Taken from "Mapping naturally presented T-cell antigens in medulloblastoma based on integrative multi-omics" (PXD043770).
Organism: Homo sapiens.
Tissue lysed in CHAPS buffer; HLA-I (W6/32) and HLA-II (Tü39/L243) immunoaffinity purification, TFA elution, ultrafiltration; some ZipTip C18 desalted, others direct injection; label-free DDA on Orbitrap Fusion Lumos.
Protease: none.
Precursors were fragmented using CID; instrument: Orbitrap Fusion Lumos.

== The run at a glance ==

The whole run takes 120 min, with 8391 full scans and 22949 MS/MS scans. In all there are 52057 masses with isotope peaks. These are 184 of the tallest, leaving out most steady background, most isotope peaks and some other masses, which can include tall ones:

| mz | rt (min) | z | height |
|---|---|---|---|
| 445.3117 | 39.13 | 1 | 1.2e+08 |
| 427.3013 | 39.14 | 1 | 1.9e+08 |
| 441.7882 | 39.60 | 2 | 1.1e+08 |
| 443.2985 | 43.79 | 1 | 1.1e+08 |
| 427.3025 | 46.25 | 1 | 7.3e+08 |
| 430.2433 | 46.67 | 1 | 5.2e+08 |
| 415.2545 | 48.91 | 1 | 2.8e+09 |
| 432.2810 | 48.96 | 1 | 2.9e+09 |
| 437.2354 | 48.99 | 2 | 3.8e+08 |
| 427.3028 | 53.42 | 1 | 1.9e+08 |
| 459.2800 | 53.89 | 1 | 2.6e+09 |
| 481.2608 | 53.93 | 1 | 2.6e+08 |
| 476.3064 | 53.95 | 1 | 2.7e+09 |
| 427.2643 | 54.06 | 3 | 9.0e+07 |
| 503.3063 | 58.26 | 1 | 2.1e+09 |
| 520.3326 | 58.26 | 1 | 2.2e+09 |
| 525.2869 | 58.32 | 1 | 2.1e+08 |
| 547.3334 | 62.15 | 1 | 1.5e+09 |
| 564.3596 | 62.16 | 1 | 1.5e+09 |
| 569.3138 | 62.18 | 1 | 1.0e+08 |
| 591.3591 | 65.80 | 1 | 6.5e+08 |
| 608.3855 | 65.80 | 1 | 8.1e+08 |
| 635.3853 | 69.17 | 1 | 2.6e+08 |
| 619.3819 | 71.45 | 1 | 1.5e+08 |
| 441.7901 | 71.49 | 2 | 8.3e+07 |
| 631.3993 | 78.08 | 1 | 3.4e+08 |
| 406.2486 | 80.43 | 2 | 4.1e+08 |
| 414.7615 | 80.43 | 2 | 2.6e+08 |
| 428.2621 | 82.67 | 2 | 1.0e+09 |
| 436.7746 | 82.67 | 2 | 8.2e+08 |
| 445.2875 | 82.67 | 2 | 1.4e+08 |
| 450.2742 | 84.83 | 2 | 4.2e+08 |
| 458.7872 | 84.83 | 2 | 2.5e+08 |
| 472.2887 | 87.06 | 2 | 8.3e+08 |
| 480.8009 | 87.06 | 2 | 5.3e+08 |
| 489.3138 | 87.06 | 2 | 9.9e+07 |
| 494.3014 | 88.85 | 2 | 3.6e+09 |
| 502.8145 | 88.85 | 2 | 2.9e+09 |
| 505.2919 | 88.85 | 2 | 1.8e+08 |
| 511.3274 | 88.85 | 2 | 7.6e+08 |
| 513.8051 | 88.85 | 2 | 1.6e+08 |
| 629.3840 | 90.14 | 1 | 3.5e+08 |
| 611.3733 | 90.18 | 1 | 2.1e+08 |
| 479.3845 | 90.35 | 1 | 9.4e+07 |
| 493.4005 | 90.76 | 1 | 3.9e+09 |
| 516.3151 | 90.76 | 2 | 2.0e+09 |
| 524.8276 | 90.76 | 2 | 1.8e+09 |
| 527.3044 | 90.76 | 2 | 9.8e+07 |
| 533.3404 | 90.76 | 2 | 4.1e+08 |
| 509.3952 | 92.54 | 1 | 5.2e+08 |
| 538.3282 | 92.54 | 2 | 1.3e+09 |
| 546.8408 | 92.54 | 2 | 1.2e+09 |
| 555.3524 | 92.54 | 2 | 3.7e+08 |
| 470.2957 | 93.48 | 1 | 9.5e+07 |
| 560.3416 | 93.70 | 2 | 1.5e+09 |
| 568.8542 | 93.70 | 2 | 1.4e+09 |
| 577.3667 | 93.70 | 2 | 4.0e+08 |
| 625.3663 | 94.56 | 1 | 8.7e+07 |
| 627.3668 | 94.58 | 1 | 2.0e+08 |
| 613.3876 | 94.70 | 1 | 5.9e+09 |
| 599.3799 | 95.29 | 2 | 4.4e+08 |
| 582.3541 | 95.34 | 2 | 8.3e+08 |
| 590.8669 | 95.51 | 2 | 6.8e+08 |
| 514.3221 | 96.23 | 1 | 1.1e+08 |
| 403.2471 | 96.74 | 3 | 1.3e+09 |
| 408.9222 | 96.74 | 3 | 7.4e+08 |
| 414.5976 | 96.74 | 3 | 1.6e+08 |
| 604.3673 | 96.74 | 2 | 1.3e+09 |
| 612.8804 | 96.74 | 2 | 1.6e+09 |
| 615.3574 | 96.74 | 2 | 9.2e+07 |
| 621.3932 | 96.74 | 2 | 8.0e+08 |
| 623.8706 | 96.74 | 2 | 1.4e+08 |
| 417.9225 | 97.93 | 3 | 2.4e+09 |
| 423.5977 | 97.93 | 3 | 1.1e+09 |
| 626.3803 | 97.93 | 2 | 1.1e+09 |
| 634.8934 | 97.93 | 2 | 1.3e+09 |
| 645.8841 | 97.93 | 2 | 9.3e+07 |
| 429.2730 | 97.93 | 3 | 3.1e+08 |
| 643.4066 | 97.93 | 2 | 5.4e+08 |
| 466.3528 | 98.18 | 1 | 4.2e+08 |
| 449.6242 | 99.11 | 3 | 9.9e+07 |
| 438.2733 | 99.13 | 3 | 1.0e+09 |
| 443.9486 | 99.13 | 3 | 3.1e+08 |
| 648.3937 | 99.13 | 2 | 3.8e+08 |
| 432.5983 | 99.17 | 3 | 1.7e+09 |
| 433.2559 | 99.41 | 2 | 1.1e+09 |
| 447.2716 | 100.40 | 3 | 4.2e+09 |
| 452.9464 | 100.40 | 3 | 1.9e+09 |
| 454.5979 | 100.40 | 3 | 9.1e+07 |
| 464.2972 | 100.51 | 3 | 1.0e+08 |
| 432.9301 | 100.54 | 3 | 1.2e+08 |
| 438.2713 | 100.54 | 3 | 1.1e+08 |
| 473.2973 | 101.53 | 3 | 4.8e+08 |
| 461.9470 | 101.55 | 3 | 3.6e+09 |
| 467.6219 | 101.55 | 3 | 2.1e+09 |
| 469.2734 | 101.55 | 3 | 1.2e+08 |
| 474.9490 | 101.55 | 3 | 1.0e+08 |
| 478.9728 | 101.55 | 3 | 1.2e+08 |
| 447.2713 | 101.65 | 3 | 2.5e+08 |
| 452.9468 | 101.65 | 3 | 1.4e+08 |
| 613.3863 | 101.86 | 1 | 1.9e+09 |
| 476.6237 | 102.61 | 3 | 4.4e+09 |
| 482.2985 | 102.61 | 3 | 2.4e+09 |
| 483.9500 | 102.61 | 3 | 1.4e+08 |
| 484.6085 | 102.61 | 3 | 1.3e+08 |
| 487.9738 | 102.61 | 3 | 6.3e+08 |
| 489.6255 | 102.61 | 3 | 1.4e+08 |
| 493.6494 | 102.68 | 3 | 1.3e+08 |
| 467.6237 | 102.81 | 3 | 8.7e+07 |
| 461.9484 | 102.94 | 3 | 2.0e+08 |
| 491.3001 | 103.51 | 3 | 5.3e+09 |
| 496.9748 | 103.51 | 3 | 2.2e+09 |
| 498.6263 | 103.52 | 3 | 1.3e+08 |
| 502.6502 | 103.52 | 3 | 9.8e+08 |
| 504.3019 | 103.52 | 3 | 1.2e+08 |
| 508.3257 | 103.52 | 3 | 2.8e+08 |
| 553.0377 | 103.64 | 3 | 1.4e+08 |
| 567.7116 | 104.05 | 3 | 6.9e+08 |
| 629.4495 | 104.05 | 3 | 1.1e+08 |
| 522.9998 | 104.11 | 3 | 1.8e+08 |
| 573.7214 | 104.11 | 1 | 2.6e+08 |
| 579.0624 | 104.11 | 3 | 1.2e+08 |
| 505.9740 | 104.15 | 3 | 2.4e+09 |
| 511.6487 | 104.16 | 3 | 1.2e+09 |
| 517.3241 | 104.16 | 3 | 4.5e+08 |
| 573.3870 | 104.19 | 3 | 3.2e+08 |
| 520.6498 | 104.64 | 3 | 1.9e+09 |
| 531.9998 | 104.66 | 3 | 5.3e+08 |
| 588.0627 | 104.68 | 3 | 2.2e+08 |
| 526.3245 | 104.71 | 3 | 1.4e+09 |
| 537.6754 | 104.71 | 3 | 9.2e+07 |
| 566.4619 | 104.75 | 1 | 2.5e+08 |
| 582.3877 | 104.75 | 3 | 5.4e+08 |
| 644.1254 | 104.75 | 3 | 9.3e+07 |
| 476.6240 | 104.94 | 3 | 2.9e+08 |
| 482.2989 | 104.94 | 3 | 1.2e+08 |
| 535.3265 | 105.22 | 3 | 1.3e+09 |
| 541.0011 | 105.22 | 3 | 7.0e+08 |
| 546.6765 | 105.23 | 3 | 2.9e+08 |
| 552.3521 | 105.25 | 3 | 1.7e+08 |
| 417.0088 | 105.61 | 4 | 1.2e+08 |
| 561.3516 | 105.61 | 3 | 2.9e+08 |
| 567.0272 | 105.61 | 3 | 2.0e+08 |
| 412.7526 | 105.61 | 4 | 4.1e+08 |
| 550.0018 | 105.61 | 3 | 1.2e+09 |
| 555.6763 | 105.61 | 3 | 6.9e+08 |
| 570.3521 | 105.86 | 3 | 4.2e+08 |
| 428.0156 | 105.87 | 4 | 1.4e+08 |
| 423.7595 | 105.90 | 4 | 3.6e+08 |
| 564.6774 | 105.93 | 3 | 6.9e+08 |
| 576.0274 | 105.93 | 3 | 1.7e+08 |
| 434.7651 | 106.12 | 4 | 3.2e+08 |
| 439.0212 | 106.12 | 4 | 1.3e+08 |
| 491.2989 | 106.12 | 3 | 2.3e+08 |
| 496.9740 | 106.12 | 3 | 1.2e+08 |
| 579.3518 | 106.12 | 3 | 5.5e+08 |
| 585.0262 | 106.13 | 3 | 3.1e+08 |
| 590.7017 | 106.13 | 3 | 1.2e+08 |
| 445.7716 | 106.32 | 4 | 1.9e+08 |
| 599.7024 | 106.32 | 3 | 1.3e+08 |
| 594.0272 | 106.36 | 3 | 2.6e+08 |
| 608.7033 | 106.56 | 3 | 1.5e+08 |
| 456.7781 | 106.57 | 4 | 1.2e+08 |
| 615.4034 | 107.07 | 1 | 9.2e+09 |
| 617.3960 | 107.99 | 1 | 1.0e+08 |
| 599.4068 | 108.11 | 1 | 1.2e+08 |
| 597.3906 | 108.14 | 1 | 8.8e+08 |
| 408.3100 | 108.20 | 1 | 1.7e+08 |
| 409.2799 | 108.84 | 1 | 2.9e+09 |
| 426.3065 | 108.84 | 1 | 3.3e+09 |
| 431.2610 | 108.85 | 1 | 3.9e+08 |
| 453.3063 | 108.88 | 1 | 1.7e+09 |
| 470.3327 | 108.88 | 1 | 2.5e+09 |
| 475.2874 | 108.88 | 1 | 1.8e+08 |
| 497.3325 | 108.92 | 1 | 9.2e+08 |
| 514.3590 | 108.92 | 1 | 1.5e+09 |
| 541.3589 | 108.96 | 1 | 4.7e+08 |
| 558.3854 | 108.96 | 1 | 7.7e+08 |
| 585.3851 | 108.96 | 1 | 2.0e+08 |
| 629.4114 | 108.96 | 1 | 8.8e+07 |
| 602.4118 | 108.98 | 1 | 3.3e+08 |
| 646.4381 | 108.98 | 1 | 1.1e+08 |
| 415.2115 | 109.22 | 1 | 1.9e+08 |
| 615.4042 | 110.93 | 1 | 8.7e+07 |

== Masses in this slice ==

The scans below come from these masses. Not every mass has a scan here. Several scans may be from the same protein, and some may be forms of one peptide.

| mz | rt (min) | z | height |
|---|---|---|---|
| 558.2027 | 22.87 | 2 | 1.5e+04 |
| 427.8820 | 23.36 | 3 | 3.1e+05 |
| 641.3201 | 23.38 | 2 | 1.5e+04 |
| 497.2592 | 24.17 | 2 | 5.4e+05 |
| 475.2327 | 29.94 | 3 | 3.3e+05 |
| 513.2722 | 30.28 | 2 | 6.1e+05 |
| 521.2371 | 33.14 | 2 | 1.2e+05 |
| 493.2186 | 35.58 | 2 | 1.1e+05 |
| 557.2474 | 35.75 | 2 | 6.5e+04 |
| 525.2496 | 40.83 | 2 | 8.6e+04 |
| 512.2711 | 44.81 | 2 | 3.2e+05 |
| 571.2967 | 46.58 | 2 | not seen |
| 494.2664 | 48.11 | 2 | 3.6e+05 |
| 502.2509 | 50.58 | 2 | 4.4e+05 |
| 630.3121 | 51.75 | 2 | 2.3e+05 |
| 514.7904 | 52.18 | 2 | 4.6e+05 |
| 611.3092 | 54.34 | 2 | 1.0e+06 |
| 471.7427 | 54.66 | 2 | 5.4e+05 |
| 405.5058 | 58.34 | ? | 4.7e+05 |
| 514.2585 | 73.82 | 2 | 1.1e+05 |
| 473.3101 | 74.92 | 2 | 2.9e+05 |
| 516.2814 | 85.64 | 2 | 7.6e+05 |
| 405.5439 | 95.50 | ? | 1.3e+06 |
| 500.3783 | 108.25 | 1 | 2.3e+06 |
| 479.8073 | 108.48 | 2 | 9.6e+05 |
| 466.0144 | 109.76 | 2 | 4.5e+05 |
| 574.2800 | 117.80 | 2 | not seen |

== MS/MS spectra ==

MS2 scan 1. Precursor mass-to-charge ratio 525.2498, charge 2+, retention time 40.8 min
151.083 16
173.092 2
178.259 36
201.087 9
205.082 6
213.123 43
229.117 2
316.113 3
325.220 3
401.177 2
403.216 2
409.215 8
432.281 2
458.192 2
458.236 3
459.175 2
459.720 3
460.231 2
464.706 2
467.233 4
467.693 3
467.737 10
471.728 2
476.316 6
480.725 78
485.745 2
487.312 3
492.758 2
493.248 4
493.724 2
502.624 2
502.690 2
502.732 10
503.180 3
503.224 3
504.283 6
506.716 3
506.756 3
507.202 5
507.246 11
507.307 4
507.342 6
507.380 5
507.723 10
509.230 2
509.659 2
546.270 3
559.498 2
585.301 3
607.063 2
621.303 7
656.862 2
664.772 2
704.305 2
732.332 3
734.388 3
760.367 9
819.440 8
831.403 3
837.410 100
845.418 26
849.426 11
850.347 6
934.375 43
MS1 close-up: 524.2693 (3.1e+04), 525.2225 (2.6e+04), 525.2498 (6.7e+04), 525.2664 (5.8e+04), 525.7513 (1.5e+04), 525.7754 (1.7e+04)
Suggested sequence: AEDLRM[Oxidation]LDA
P(correct): 99%
Competing matches: none in contention
Annotation: a2 173.09, b2 201.09, y2 205.08, b3 316.11, b8++ 480.73, p-CH4SO++ 493.25, b5 585.30, y5 621.30, b6 732.33, y6 734.39, y7-H2O 831.40, b7 845.42

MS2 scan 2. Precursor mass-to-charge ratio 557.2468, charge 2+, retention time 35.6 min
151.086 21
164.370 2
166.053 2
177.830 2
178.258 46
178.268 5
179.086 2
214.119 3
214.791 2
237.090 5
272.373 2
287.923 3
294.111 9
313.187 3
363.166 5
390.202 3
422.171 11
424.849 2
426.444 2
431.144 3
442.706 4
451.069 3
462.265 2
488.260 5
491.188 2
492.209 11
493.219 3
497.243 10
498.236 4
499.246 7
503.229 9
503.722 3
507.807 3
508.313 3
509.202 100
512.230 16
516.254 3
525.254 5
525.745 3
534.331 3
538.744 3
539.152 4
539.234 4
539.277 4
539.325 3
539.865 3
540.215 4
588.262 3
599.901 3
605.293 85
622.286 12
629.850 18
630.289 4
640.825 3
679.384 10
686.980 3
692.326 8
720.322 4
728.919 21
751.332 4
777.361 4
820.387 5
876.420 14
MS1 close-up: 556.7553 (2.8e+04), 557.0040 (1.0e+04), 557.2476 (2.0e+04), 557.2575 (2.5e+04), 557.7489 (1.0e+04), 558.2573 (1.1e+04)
Suggested sequence: YQAELSQM[Oxidation]Q
P(correct): 99%
Competing matches: none in contention
Annotation: y2 294.11, b3 363.17, y3 422.17, y4-H2O 491.19, b4 492.21, y4 509.20, b5-NH3 588.26, b5 605.29, y5 622.29, b6 692.33, y6 751.33, b7 820.39

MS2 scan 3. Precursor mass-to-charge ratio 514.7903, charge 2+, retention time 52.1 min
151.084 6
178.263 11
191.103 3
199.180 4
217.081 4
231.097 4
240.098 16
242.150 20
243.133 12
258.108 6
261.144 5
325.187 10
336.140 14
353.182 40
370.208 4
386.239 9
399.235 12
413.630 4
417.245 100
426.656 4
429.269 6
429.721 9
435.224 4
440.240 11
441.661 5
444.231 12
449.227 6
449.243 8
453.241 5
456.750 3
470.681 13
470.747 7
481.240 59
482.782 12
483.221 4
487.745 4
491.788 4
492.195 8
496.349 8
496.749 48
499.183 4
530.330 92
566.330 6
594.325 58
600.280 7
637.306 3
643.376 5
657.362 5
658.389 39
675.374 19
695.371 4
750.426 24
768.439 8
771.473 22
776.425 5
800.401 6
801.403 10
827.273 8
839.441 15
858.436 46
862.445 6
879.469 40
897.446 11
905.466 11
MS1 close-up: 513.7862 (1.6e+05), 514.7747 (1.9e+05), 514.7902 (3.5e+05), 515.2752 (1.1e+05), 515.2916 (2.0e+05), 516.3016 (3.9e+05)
Suggested sequence: EQLQLREI
P(correct): 99%
Competing matches: none in contention
Annotation: b2-H2O 240.10, internal QL 242.15, y2-H2O 243.13, b2 258.11, y2 261.14, b3-H2O 353.18, internal QLQ 370.21, y6++ 386.24, y3-H2O 399.24, y3 417.25, b7-H2O++ 440.24, b7++ 449.24, b4-H2O 481.24, y4 530.33, b5-H2O 594.33, y5 658.39, b6-H2O 750.43, b6 768.44, y6 771.47, b7-H2O 879.47

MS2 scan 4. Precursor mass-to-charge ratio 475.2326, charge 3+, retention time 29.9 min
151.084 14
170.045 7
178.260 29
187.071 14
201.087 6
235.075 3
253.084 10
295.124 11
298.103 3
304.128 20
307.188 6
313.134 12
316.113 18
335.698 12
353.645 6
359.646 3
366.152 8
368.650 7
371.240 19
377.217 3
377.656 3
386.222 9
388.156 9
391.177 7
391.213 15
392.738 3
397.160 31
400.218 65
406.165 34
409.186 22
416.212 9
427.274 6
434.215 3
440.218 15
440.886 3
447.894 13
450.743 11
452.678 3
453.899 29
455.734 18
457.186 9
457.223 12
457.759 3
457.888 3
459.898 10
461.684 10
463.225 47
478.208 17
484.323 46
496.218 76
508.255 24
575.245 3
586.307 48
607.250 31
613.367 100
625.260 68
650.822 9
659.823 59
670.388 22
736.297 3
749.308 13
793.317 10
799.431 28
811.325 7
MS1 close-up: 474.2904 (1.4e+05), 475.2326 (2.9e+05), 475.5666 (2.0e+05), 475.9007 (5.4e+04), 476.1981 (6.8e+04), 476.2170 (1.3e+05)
Suggested sequence: RTLLEGEESRM[Oxidation]S
P(correct): 99%
Competing matches: none in contention
Annotation: internal EG 187.07, y2-H2O 235.08, y2 253.08, internal EGE-H2O 298.10, y5-H2O++ 304.13, b5++ 307.19, y5++ 313.13, internal EGE 316.11, b6++ 335.70, y6-H2O++ 368.65, b3 371.24, y6++ 377.66, y3-H2O 391.18, b7-H2O++ 391.21, y7-H2O++ 397.16, b7++ 400.22, y7++ 406.17, y3 409.19, p-CH4SO+++ 453.90, b8-H2O++ 455.73, y8-H2O++ 461.68, y4-H2O 478.21, b4 484.32, y4 496.22, b9++ 508.26, b10++ 586.31, y5-H2O 607.25, b5 613.37, y5 625.26, b11-H2O++ 650.82, b11++ 659.82, b6 670.39, y6-H2O 736.30, y7-H2O 793.32, b7 799.43, y7 811.33

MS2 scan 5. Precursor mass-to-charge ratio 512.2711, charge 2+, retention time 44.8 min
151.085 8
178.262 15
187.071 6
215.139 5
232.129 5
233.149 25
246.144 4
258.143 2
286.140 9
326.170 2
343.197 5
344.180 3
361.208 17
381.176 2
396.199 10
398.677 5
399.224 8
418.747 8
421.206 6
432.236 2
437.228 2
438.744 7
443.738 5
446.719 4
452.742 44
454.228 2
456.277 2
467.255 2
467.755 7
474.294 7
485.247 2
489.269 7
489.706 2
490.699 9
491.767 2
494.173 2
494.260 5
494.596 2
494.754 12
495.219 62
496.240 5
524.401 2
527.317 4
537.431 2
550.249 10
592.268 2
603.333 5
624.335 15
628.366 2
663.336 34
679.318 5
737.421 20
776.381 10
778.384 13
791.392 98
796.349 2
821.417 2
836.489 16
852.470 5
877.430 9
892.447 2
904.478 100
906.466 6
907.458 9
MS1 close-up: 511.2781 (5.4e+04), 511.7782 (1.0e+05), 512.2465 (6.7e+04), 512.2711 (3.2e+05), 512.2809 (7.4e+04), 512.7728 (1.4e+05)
Suggested sequence: KYEELQIT
P(correct): 90%
Competing matches: none in contention
Annotation: y2-H2O 215.14, y2 233.15, y3-H2O 343.20, y3-NH3 344.18, y3 361.21, b6++ 396.20, b3 421.21, b7-H2O++ 443.74, b7++ 452.74, y4-H2O 456.28, y4 474.29, b4 550.25, y5 603.33, b5 663.34, b6 791.39, y7-H2O 877.43, b7 904.48

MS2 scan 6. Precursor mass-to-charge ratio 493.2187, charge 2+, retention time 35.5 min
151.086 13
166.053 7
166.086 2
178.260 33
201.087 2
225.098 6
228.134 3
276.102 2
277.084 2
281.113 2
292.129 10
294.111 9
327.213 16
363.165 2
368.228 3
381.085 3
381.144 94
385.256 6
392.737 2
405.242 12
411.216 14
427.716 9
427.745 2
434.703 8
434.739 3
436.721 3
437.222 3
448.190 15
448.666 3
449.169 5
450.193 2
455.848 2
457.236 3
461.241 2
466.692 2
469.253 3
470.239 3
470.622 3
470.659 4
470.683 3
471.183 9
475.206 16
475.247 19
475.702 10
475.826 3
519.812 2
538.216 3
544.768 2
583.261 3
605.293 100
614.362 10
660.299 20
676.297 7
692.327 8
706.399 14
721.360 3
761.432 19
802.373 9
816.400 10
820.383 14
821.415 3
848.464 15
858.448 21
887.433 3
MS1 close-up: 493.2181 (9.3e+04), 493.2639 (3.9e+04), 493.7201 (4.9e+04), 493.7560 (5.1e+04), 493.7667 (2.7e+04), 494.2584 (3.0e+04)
Against scan 2, this peptide measures about 128.06 Da lighter. The peaks in common include scan 2's b3, b5, b6 and b7. Moved by the same mass: that scan's y2 to 166.05 (y1 here), y3 to 294.11 (y2 here), y4 to 381.14 (y3 here).
Suggested sequence: YQAELSQM[Oxidation]
P(correct): 99%
Competing matches: none in contention
Annotation: y1 166.05, internal AE 201.09, y2-H2O 276.10, y2-NH3 277.08, b2 292.13, y2 294.11, b3 363.17, y3 381.14, b5 605.29, y6-H2O 676.30, b6 692.33, b7-H2O 802.37, b7 820.38
Further peaks fit a co-eluting peptide: VARPPGQDF (2+, m/z 493.76): y1 166.09, y2 281.11, b3 327.21, y6 660.30, b7 706.40, y7 816.40, y8 887.43

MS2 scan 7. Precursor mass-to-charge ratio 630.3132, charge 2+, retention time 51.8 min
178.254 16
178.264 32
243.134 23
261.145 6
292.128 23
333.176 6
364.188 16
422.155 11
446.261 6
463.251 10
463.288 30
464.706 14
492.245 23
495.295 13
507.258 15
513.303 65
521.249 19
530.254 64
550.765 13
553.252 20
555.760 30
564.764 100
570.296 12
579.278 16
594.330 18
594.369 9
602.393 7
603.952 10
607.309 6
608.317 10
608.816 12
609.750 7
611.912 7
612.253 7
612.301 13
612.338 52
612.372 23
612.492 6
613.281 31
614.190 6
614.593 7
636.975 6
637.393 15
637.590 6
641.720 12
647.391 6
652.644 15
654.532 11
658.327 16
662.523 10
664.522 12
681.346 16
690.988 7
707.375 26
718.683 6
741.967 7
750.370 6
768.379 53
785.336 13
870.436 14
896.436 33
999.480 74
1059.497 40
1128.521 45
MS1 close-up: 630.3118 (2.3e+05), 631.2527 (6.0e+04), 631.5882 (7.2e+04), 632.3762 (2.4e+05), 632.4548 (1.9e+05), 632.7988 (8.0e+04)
Suggested sequence: SLYQSKYEEL
P(correct): 99%
Competing matches: none in contention
Annotation: y2-H2O 243.13, y2 261.15, internal YQ 292.13, b3 364.19, internal YEE 422.16, b4 492.25, internal YQSK 507.26, y8-H2O++ 521.25, y8++ 530.25, y4 553.25, b9-H2O++ 555.76, b9++ 564.76, b5 579.28, y5 681.35, b6 707.38, y6-H2O 750.37, y6 768.38, b7 870.44, y7 896.44, b8 999.48, y8 1059.50, b9 1128.52

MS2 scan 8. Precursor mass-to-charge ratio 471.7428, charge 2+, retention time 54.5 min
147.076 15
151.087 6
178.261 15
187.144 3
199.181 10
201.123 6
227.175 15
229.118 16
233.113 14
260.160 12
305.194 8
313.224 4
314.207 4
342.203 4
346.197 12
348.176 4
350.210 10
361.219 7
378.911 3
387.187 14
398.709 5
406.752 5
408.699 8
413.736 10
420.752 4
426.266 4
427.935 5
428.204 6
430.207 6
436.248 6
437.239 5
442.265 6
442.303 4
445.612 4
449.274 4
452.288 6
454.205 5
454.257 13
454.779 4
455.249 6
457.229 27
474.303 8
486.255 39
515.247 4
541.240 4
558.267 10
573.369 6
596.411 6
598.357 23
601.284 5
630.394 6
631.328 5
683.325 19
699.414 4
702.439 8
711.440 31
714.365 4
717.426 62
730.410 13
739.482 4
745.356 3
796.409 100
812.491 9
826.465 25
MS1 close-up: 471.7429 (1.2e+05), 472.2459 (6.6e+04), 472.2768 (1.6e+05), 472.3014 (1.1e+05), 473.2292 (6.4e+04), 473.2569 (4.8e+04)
Suggested sequence: VEIDPEIQ
P(correct): 90%
Competing matches: VELDPEIQ (confidence 5%)
I/L variants: identical fragment masses.
Annotation for the leading candidate: y1 147.08, a2 201.12, b2 229.12, y2 260.16, a3 314.21, b3 342.20, b4 457.23, y4 486.26, y5 601.28, b6 683.33, y6 714.37, b7 796.41
Further peaks fit a co-eluting peptide: ILSGVIRSV (2+, m/z 472.30): b2 227.18, y3 361.22, y4 474.30, y5 573.37, y6 630.39, y7 717.43, b7 739.48

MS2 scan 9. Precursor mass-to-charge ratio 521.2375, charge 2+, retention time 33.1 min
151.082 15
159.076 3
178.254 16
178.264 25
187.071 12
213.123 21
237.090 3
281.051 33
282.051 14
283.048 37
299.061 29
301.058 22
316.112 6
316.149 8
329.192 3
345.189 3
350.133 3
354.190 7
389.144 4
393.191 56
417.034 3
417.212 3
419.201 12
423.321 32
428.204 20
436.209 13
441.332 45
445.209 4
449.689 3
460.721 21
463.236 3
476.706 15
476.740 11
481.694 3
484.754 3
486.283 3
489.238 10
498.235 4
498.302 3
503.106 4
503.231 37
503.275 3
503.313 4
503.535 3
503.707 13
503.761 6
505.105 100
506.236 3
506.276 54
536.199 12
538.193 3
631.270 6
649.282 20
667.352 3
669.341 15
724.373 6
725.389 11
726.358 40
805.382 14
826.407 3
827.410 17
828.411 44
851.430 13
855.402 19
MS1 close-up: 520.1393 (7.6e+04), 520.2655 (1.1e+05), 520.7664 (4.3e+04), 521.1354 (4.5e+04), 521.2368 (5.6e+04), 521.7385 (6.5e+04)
Suggested sequence: GEEGYIRM[Oxidation]A
P(correct): 99%
Competing matches: none in contention
Annotation: a2 159.08, b2 187.07, y2 237.09, b3 316.11, y3-CH4SO 329.19, internal EGY 350.13, y3 393.19, y7-H2O++ 419.20, y7++ 428.20, p-CH4SO++ 489.24, y4 506.28, b5 536.20, b6-H2O 631.27, b6 649.28, y5 669.34, y6 726.36, b7 805.38, y7 855.40

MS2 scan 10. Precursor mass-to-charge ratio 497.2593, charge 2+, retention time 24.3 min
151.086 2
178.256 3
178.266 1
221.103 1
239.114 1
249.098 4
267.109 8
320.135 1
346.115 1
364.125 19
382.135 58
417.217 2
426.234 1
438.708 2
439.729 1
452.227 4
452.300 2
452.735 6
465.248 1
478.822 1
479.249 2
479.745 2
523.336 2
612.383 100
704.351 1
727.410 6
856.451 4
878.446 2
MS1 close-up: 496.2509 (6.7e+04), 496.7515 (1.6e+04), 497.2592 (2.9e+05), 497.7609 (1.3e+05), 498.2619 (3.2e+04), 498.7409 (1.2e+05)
Suggested sequence: HEDPRVVAA
P(correct): 99%
Competing matches: none in contention
Annotation: a2 239.11, b2-H2O 249.10, b2 267.11, b3-H2O 364.13, b3 382.14, b7++ 417.22, internal PRVV 452.30, b8++ 452.74, internal PRVVA 523.34, y6 612.38, y7 727.41, y8 856.45

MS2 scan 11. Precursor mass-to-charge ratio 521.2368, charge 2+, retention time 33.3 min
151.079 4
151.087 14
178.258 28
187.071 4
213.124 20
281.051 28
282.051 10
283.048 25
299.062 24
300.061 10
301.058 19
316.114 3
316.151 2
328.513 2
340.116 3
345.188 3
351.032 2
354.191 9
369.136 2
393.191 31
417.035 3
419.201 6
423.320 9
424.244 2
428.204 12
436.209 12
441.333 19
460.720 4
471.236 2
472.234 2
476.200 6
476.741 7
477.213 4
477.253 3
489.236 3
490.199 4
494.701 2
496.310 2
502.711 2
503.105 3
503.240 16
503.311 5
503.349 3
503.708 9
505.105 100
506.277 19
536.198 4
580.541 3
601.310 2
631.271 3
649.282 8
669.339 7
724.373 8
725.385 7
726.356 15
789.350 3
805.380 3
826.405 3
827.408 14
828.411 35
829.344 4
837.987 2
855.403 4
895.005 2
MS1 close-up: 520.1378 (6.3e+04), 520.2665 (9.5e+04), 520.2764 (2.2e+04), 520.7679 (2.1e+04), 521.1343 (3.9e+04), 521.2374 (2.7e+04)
Same precursor as scan 9 and at about the same time. Recurring here: that scan's b6, b7, y3, y4, y5, y6, y7 and y7++.
Suggested sequence: GEEGYIRM[Oxidation]A
P(correct): 99%
Competing matches: none in contention
Annotation: b2 187.07, b3 316.11, y3 393.19, y7-H2O++ 419.20, y7++ 428.20, p-CH4SO++ 489.24, y4 506.28, b5 536.20, b6-H2O 631.27, b6 649.28, y5 669.34, y6 726.36, b7 805.38, y7 855.40

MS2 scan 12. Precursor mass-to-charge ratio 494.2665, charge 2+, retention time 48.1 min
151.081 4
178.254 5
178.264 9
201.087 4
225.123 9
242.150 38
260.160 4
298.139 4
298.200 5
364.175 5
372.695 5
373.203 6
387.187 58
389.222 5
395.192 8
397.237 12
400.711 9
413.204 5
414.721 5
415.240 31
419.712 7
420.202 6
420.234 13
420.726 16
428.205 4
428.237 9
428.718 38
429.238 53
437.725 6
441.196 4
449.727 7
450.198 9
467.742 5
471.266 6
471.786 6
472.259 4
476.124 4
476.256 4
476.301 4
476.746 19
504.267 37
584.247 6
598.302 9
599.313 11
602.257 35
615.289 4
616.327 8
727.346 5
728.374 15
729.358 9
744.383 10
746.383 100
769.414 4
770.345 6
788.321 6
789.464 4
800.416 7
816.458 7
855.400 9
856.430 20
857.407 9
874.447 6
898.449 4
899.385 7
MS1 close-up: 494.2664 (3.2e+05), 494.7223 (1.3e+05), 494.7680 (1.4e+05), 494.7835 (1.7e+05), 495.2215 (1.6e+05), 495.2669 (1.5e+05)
Suggested sequence: IQFTHTQI
P(correct): 99%
Competing matches: none in contention
Annotation: b2-NH3 225.12, b2 242.15, y2 260.16, b3 389.22, b7-H2O++ 419.71, b7-NH3++ 420.20, b7++ 428.72, y7++ 437.73, b4-H2O 472.26, y5 599.31, b6 728.37, y6-NH3 729.36, y6 746.38, b7 856.43, y7-NH3 857.41, y7 874.45

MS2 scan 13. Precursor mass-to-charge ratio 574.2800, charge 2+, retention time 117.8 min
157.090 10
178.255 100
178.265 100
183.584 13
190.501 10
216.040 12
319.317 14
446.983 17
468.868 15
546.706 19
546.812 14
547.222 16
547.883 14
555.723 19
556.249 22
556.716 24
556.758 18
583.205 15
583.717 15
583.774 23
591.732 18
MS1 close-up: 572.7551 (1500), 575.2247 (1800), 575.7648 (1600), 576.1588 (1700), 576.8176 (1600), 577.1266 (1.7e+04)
Suggested sequence: unassigned

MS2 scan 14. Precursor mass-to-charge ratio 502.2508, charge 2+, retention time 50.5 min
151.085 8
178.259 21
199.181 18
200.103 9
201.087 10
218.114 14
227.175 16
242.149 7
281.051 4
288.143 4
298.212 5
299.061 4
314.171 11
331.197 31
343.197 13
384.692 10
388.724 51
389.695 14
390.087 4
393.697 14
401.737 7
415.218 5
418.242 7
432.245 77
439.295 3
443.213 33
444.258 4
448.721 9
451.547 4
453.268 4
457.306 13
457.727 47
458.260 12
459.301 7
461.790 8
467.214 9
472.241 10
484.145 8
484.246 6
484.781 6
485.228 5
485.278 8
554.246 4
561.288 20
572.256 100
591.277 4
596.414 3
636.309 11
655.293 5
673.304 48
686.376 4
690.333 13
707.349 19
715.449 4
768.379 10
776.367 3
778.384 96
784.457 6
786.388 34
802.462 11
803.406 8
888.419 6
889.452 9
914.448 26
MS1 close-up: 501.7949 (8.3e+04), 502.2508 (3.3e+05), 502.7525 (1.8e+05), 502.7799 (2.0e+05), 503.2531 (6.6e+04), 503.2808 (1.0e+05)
Suggested sequence: AEIEETLQA
P(correct): 99%
Competing matches: none in contention
Annotation: y2-H2O 200.10, b2 201.09, y2 218.11, internal LQ 242.15, b3 314.17, y3 331.20, internal TLQ 343.20, y4-NH3 415.22, y4 432.25, b4 443.21, internal ETLQ 472.24, b5-H2O 554.25, y5 561.29, b5 572.26, b6-H2O 655.29, b6 673.30, y6 690.33, b7-H2O 768.38, b7 786.39, b8 914.45

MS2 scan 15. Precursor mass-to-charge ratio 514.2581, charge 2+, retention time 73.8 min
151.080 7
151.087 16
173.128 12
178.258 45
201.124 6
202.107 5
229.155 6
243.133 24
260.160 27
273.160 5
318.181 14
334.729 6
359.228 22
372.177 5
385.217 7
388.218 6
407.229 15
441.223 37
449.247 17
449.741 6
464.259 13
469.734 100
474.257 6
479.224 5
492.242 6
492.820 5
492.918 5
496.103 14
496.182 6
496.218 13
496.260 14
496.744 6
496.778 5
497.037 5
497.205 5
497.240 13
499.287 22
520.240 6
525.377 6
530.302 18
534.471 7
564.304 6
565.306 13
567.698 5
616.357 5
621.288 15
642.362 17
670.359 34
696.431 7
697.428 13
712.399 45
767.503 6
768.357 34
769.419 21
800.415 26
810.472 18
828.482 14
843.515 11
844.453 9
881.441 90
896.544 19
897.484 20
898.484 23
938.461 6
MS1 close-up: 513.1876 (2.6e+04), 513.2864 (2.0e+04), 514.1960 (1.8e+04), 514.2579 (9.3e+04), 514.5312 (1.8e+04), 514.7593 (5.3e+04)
Suggested sequence: QEYVTFLGA
P(correct): 90%
Competing matches: none in contention
Annotation: y3 260.16, y4 407.23, a4 492.24, b4 520.24, b5 621.29, b6 768.36, b7 881.44, b8 938.46

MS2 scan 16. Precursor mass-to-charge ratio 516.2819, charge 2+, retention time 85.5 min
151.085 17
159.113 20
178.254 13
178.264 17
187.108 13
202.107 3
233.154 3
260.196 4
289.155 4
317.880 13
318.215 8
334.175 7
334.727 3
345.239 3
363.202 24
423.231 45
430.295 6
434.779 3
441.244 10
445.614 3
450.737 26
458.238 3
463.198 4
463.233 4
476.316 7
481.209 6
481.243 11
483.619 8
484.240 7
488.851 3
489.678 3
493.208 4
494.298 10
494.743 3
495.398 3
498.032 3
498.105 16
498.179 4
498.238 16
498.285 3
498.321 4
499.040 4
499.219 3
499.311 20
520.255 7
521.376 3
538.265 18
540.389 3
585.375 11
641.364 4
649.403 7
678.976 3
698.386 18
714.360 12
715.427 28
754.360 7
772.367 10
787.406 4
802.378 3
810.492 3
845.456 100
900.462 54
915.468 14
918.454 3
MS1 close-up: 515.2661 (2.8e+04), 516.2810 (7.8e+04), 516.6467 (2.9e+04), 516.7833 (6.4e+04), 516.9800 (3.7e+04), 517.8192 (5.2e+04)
Suggested sequence: SVFGFSFKL
P(correct): 99%
Competing matches: none in contention
Annotation: a2 159.11, b2 187.11, y2 260.20, b3 334.18, internal SFK 363.20, y7++ 423.23, b8++ 450.74, y4 494.30, b5-H2O 520.26, b5 538.27, y5 641.36, y6 698.39, b7-H2O 754.36, b7 772.37, y7 845.46, b8 900.46

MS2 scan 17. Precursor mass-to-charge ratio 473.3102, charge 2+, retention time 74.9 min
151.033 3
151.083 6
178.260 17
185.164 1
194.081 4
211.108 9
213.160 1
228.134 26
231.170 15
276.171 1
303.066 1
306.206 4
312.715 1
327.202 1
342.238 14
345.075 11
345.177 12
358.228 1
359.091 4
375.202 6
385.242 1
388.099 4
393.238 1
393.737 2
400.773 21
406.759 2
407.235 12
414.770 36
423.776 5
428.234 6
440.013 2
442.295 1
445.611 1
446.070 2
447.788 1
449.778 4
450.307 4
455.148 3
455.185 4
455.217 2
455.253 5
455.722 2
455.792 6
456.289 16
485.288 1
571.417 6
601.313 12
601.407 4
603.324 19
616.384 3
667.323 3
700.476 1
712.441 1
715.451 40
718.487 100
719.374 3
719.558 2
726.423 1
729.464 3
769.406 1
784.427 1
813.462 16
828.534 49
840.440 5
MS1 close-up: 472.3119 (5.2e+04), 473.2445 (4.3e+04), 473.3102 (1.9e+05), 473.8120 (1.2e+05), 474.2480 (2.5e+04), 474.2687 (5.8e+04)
Suggested sequence: VQFKLVLV
P(correct): 99%
Competing matches: none in contention
Annotation: b2-NH3 211.11, y2-H2O 213.16, b2 228.13, y2 231.17, internal FK 276.17, b6++ 358.23, b3 375.20, b7++ 414.77, y7++ 423.78, b4-H2O 485.29, y5 571.42, b5 616.38, b6 715.45, y6 718.49, b7 828.53

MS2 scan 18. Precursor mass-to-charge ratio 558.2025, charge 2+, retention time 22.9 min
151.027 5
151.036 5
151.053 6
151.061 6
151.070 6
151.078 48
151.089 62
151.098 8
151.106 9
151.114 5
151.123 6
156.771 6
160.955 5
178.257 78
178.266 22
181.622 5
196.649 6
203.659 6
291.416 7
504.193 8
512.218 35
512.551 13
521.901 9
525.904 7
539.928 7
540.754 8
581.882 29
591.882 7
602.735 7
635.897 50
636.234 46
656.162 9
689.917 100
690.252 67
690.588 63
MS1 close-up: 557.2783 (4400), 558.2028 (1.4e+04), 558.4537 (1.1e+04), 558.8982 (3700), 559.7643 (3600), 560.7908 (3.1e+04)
Suggested sequence: unidentified

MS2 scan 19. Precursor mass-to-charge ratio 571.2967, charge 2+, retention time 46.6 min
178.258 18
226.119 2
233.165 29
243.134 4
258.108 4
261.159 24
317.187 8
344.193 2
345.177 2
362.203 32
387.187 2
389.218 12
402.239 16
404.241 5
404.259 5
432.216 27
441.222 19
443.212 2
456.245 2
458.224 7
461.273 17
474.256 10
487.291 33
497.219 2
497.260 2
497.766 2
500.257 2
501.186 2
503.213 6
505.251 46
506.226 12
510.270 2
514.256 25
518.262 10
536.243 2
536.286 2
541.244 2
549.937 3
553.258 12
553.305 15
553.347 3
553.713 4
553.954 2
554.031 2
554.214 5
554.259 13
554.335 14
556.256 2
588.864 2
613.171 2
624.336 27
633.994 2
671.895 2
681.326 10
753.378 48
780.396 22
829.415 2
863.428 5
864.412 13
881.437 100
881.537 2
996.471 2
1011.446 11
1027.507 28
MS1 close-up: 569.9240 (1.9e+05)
Suggested sequence: FLQEYVTNK
P(correct): 99%
Competing matches: none in contention
Annotation: a2 233.17, internal QE 258.11, b2 261.16, y3-H2O 344.19, y3-NH3 345.18, y3 362.20, b3 389.22, y7-H2O++ 432.22, y7++ 441.22, y4 461.27, y8++ 497.77, b4 518.26, y5 624.34, b5 681.33, y6 753.38, b6 780.40, b7-H2O 863.43, b7-NH3 864.41, b7 881.44

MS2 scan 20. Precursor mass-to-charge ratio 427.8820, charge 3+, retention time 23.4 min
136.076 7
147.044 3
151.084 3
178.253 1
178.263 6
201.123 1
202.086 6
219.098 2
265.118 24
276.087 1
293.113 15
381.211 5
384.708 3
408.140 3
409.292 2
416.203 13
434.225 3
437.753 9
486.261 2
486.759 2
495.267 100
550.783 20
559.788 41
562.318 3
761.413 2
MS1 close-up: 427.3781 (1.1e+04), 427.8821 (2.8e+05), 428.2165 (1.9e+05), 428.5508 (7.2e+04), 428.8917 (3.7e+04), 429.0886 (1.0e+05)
Suggested sequence: YEDIAQKSKAE
P(correct): 99%
Competing matches: none in contention
Annotation: imm(Y) 136.08, y2 219.10, a2 265.12, b2 293.11, y7++ 381.21, b3 408.14, y4 434.23, y8++ 437.75, y9-H2O++ 486.26, y9-H2O++ isotope 486.76, y9++ 495.27, y10-H2O++ 550.78, y10++ 559.79, y5 562.32, y7 761.41

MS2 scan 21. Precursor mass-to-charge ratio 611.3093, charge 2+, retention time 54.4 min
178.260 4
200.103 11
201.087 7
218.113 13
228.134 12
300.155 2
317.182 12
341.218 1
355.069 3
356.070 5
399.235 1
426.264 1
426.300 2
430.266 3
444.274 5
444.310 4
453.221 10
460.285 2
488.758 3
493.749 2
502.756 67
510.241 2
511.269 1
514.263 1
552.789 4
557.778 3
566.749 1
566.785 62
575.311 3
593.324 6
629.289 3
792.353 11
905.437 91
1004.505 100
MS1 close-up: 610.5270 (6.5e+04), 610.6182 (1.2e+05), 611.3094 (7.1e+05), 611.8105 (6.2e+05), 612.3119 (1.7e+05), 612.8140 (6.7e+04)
Suggested sequence: REIDDYIVQA
P(correct): 99%
Competing matches: none in contention
Annotation: y2-H2O 200.10, y2-NH3 201.09, y2 218.11, internal VQ 228.13, y3-NH3 300.16, y3 317.18, internal IVQ 341.22, b3 399.24, y4 430.27, b7++ 453.22, b8-H2O++ 493.75, b8++ 502.76, b4 514.26, b9-H2O++ 557.78, b9++ 566.79, y5 593.32, b5 629.29, b6 792.35, b7 905.44, b8 1004.51

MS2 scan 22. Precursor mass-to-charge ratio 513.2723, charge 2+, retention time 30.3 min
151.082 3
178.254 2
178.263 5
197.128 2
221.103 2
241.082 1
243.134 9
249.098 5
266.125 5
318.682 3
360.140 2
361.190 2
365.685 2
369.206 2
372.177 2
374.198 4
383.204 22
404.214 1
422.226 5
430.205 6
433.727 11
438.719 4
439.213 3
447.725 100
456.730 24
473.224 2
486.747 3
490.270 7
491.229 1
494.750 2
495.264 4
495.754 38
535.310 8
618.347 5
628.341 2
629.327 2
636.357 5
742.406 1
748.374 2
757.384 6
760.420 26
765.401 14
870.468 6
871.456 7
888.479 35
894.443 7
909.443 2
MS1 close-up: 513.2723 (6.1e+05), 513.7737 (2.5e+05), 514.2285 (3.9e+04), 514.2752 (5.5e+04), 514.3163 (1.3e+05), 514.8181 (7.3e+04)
Suggested sequence: HQRITEEL
P(correct): 99%
Competing matches: none in contention
Annotation: y2-H2O 243.13, b2-NH3 249.10, b2 266.13, b5++ 318.68, internal TEE 360.14, y3-H2O 372.18, b6-H2O++ 374.20, b6++ 383.20, b3-H2O 404.21, b3 422.23, b7-H2O++ 438.72, b7-NH3++ 439.21, b7++ 447.73, y4-H2O 473.22, y4 491.23, b4 535.31, b5-H2O 618.35, b5 636.36, y6-H2O 742.41, b6-NH3 748.37, y6 760.42, b6 765.40, y7-H2O 870.47, y7-NH3 871.46, y7 888.48, b7 894.44

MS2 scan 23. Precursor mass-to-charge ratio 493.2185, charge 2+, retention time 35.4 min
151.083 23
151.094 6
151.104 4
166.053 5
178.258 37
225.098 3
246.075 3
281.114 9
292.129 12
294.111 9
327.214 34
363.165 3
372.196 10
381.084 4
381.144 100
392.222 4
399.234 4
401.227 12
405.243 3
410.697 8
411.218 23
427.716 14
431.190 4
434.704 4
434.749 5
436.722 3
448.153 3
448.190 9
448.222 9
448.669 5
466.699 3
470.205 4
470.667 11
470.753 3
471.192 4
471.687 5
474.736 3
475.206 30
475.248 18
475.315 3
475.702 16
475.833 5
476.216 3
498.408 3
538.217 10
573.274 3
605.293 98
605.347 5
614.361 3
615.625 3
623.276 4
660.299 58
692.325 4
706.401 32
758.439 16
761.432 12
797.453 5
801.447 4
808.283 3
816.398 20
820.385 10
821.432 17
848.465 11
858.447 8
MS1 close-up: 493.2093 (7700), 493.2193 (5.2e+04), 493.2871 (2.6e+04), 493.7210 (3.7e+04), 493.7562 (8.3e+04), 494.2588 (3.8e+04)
The same precursor as scan 6 and at about the same time. Shared peaks include scan 6's b2, b3, b5, b6, b7, y1, y2 and y3.
Suggested sequence: YQAELSQM[Oxidation]
P(correct): 99%
Competing matches: none in contention
Annotation: y1 166.05, b2 292.13, y2 294.11, b3 363.17, y3 381.14, y4-H2O 476.22, b5 605.29, y5 623.28, b6 692.33, b7 820.39
Further peaks fit a co-eluting peptide: VARPPGQDF (2+, m/z 493.76): y2 281.11, b3 327.21, y6 660.30, b7 706.40, y7 816.40, b8 821.43

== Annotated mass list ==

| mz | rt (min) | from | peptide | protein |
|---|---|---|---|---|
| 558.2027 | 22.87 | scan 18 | unassigned | - |
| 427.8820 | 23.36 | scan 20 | YEDIAQKSKAE | KRT1 (or a close relative), a contaminant |
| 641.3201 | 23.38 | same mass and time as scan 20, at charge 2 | YEDIAQKSKAE | KRT1 (or a close relative), a contaminant |
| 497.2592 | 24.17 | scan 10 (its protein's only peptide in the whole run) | HEDPRVVAA | NIPSNAP3A (or a close relative) (rests on one peptide) |
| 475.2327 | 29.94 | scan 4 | RTLLEGEESRM[Oxidation]S | KRT1 (or a close relative), a contaminant |
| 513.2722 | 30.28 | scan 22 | HQRITEEL | MX1 |
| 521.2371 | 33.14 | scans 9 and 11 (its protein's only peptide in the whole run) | GEEGYIRM[Oxidation]A | CTSS (rests on one peptide) |
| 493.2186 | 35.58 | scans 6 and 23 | YQAELSQM[Oxidation] | KRT1 (or a close relative), a contaminant |
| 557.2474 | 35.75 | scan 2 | YQAELSQM[Oxidation]Q | KRT1 (or a close relative), a contaminant |
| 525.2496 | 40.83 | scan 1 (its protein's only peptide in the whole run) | AEDLRM[Oxidation]LDA | IKZF1 (rests on one peptide) |
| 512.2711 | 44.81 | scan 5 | KYEELQIT | KRT1 (or a close relative), a contaminant |
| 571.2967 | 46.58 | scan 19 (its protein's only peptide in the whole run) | FLQEYVTNK | AKAP8L (rests on one peptide) |
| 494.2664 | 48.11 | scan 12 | IQFTHTQI | AQR |
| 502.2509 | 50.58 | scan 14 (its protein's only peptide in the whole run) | AEIEETLQA | PNMA1 (rests on one peptide) |
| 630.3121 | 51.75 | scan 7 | SLYQSKYEEL | KRT1 (or a close relative), a contaminant |
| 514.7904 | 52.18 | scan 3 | EQLQLREI | PIK3CD |
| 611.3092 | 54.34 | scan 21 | REIDDYIVQA | REEP3 |
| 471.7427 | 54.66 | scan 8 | VEIDPEIQ | KRT1 (or a close relative), a contaminant |
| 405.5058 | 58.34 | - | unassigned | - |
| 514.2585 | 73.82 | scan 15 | QEYVTFLGA | S100A6 |
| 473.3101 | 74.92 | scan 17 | VQFKLVLV | RAN |
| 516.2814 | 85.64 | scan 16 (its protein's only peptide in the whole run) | SVFGFSFKL | TARS1 (rests on one peptide) |
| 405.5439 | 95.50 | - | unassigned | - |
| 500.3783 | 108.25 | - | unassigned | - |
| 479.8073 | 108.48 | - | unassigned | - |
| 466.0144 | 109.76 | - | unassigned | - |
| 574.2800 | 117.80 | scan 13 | unassigned | - |

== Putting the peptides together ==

- Scans 2, 4, 5, 6, 7, 8, 20 and 23: 7 peptides of Keratin, type II cytoskeletal 1 (KRT1, P04264), a common contaminant. These scans cover residues 167-174, 319-327, 358-368, 371-383 and 483-494 of its 644 residues. 2 of the peptides could also come from a close relative.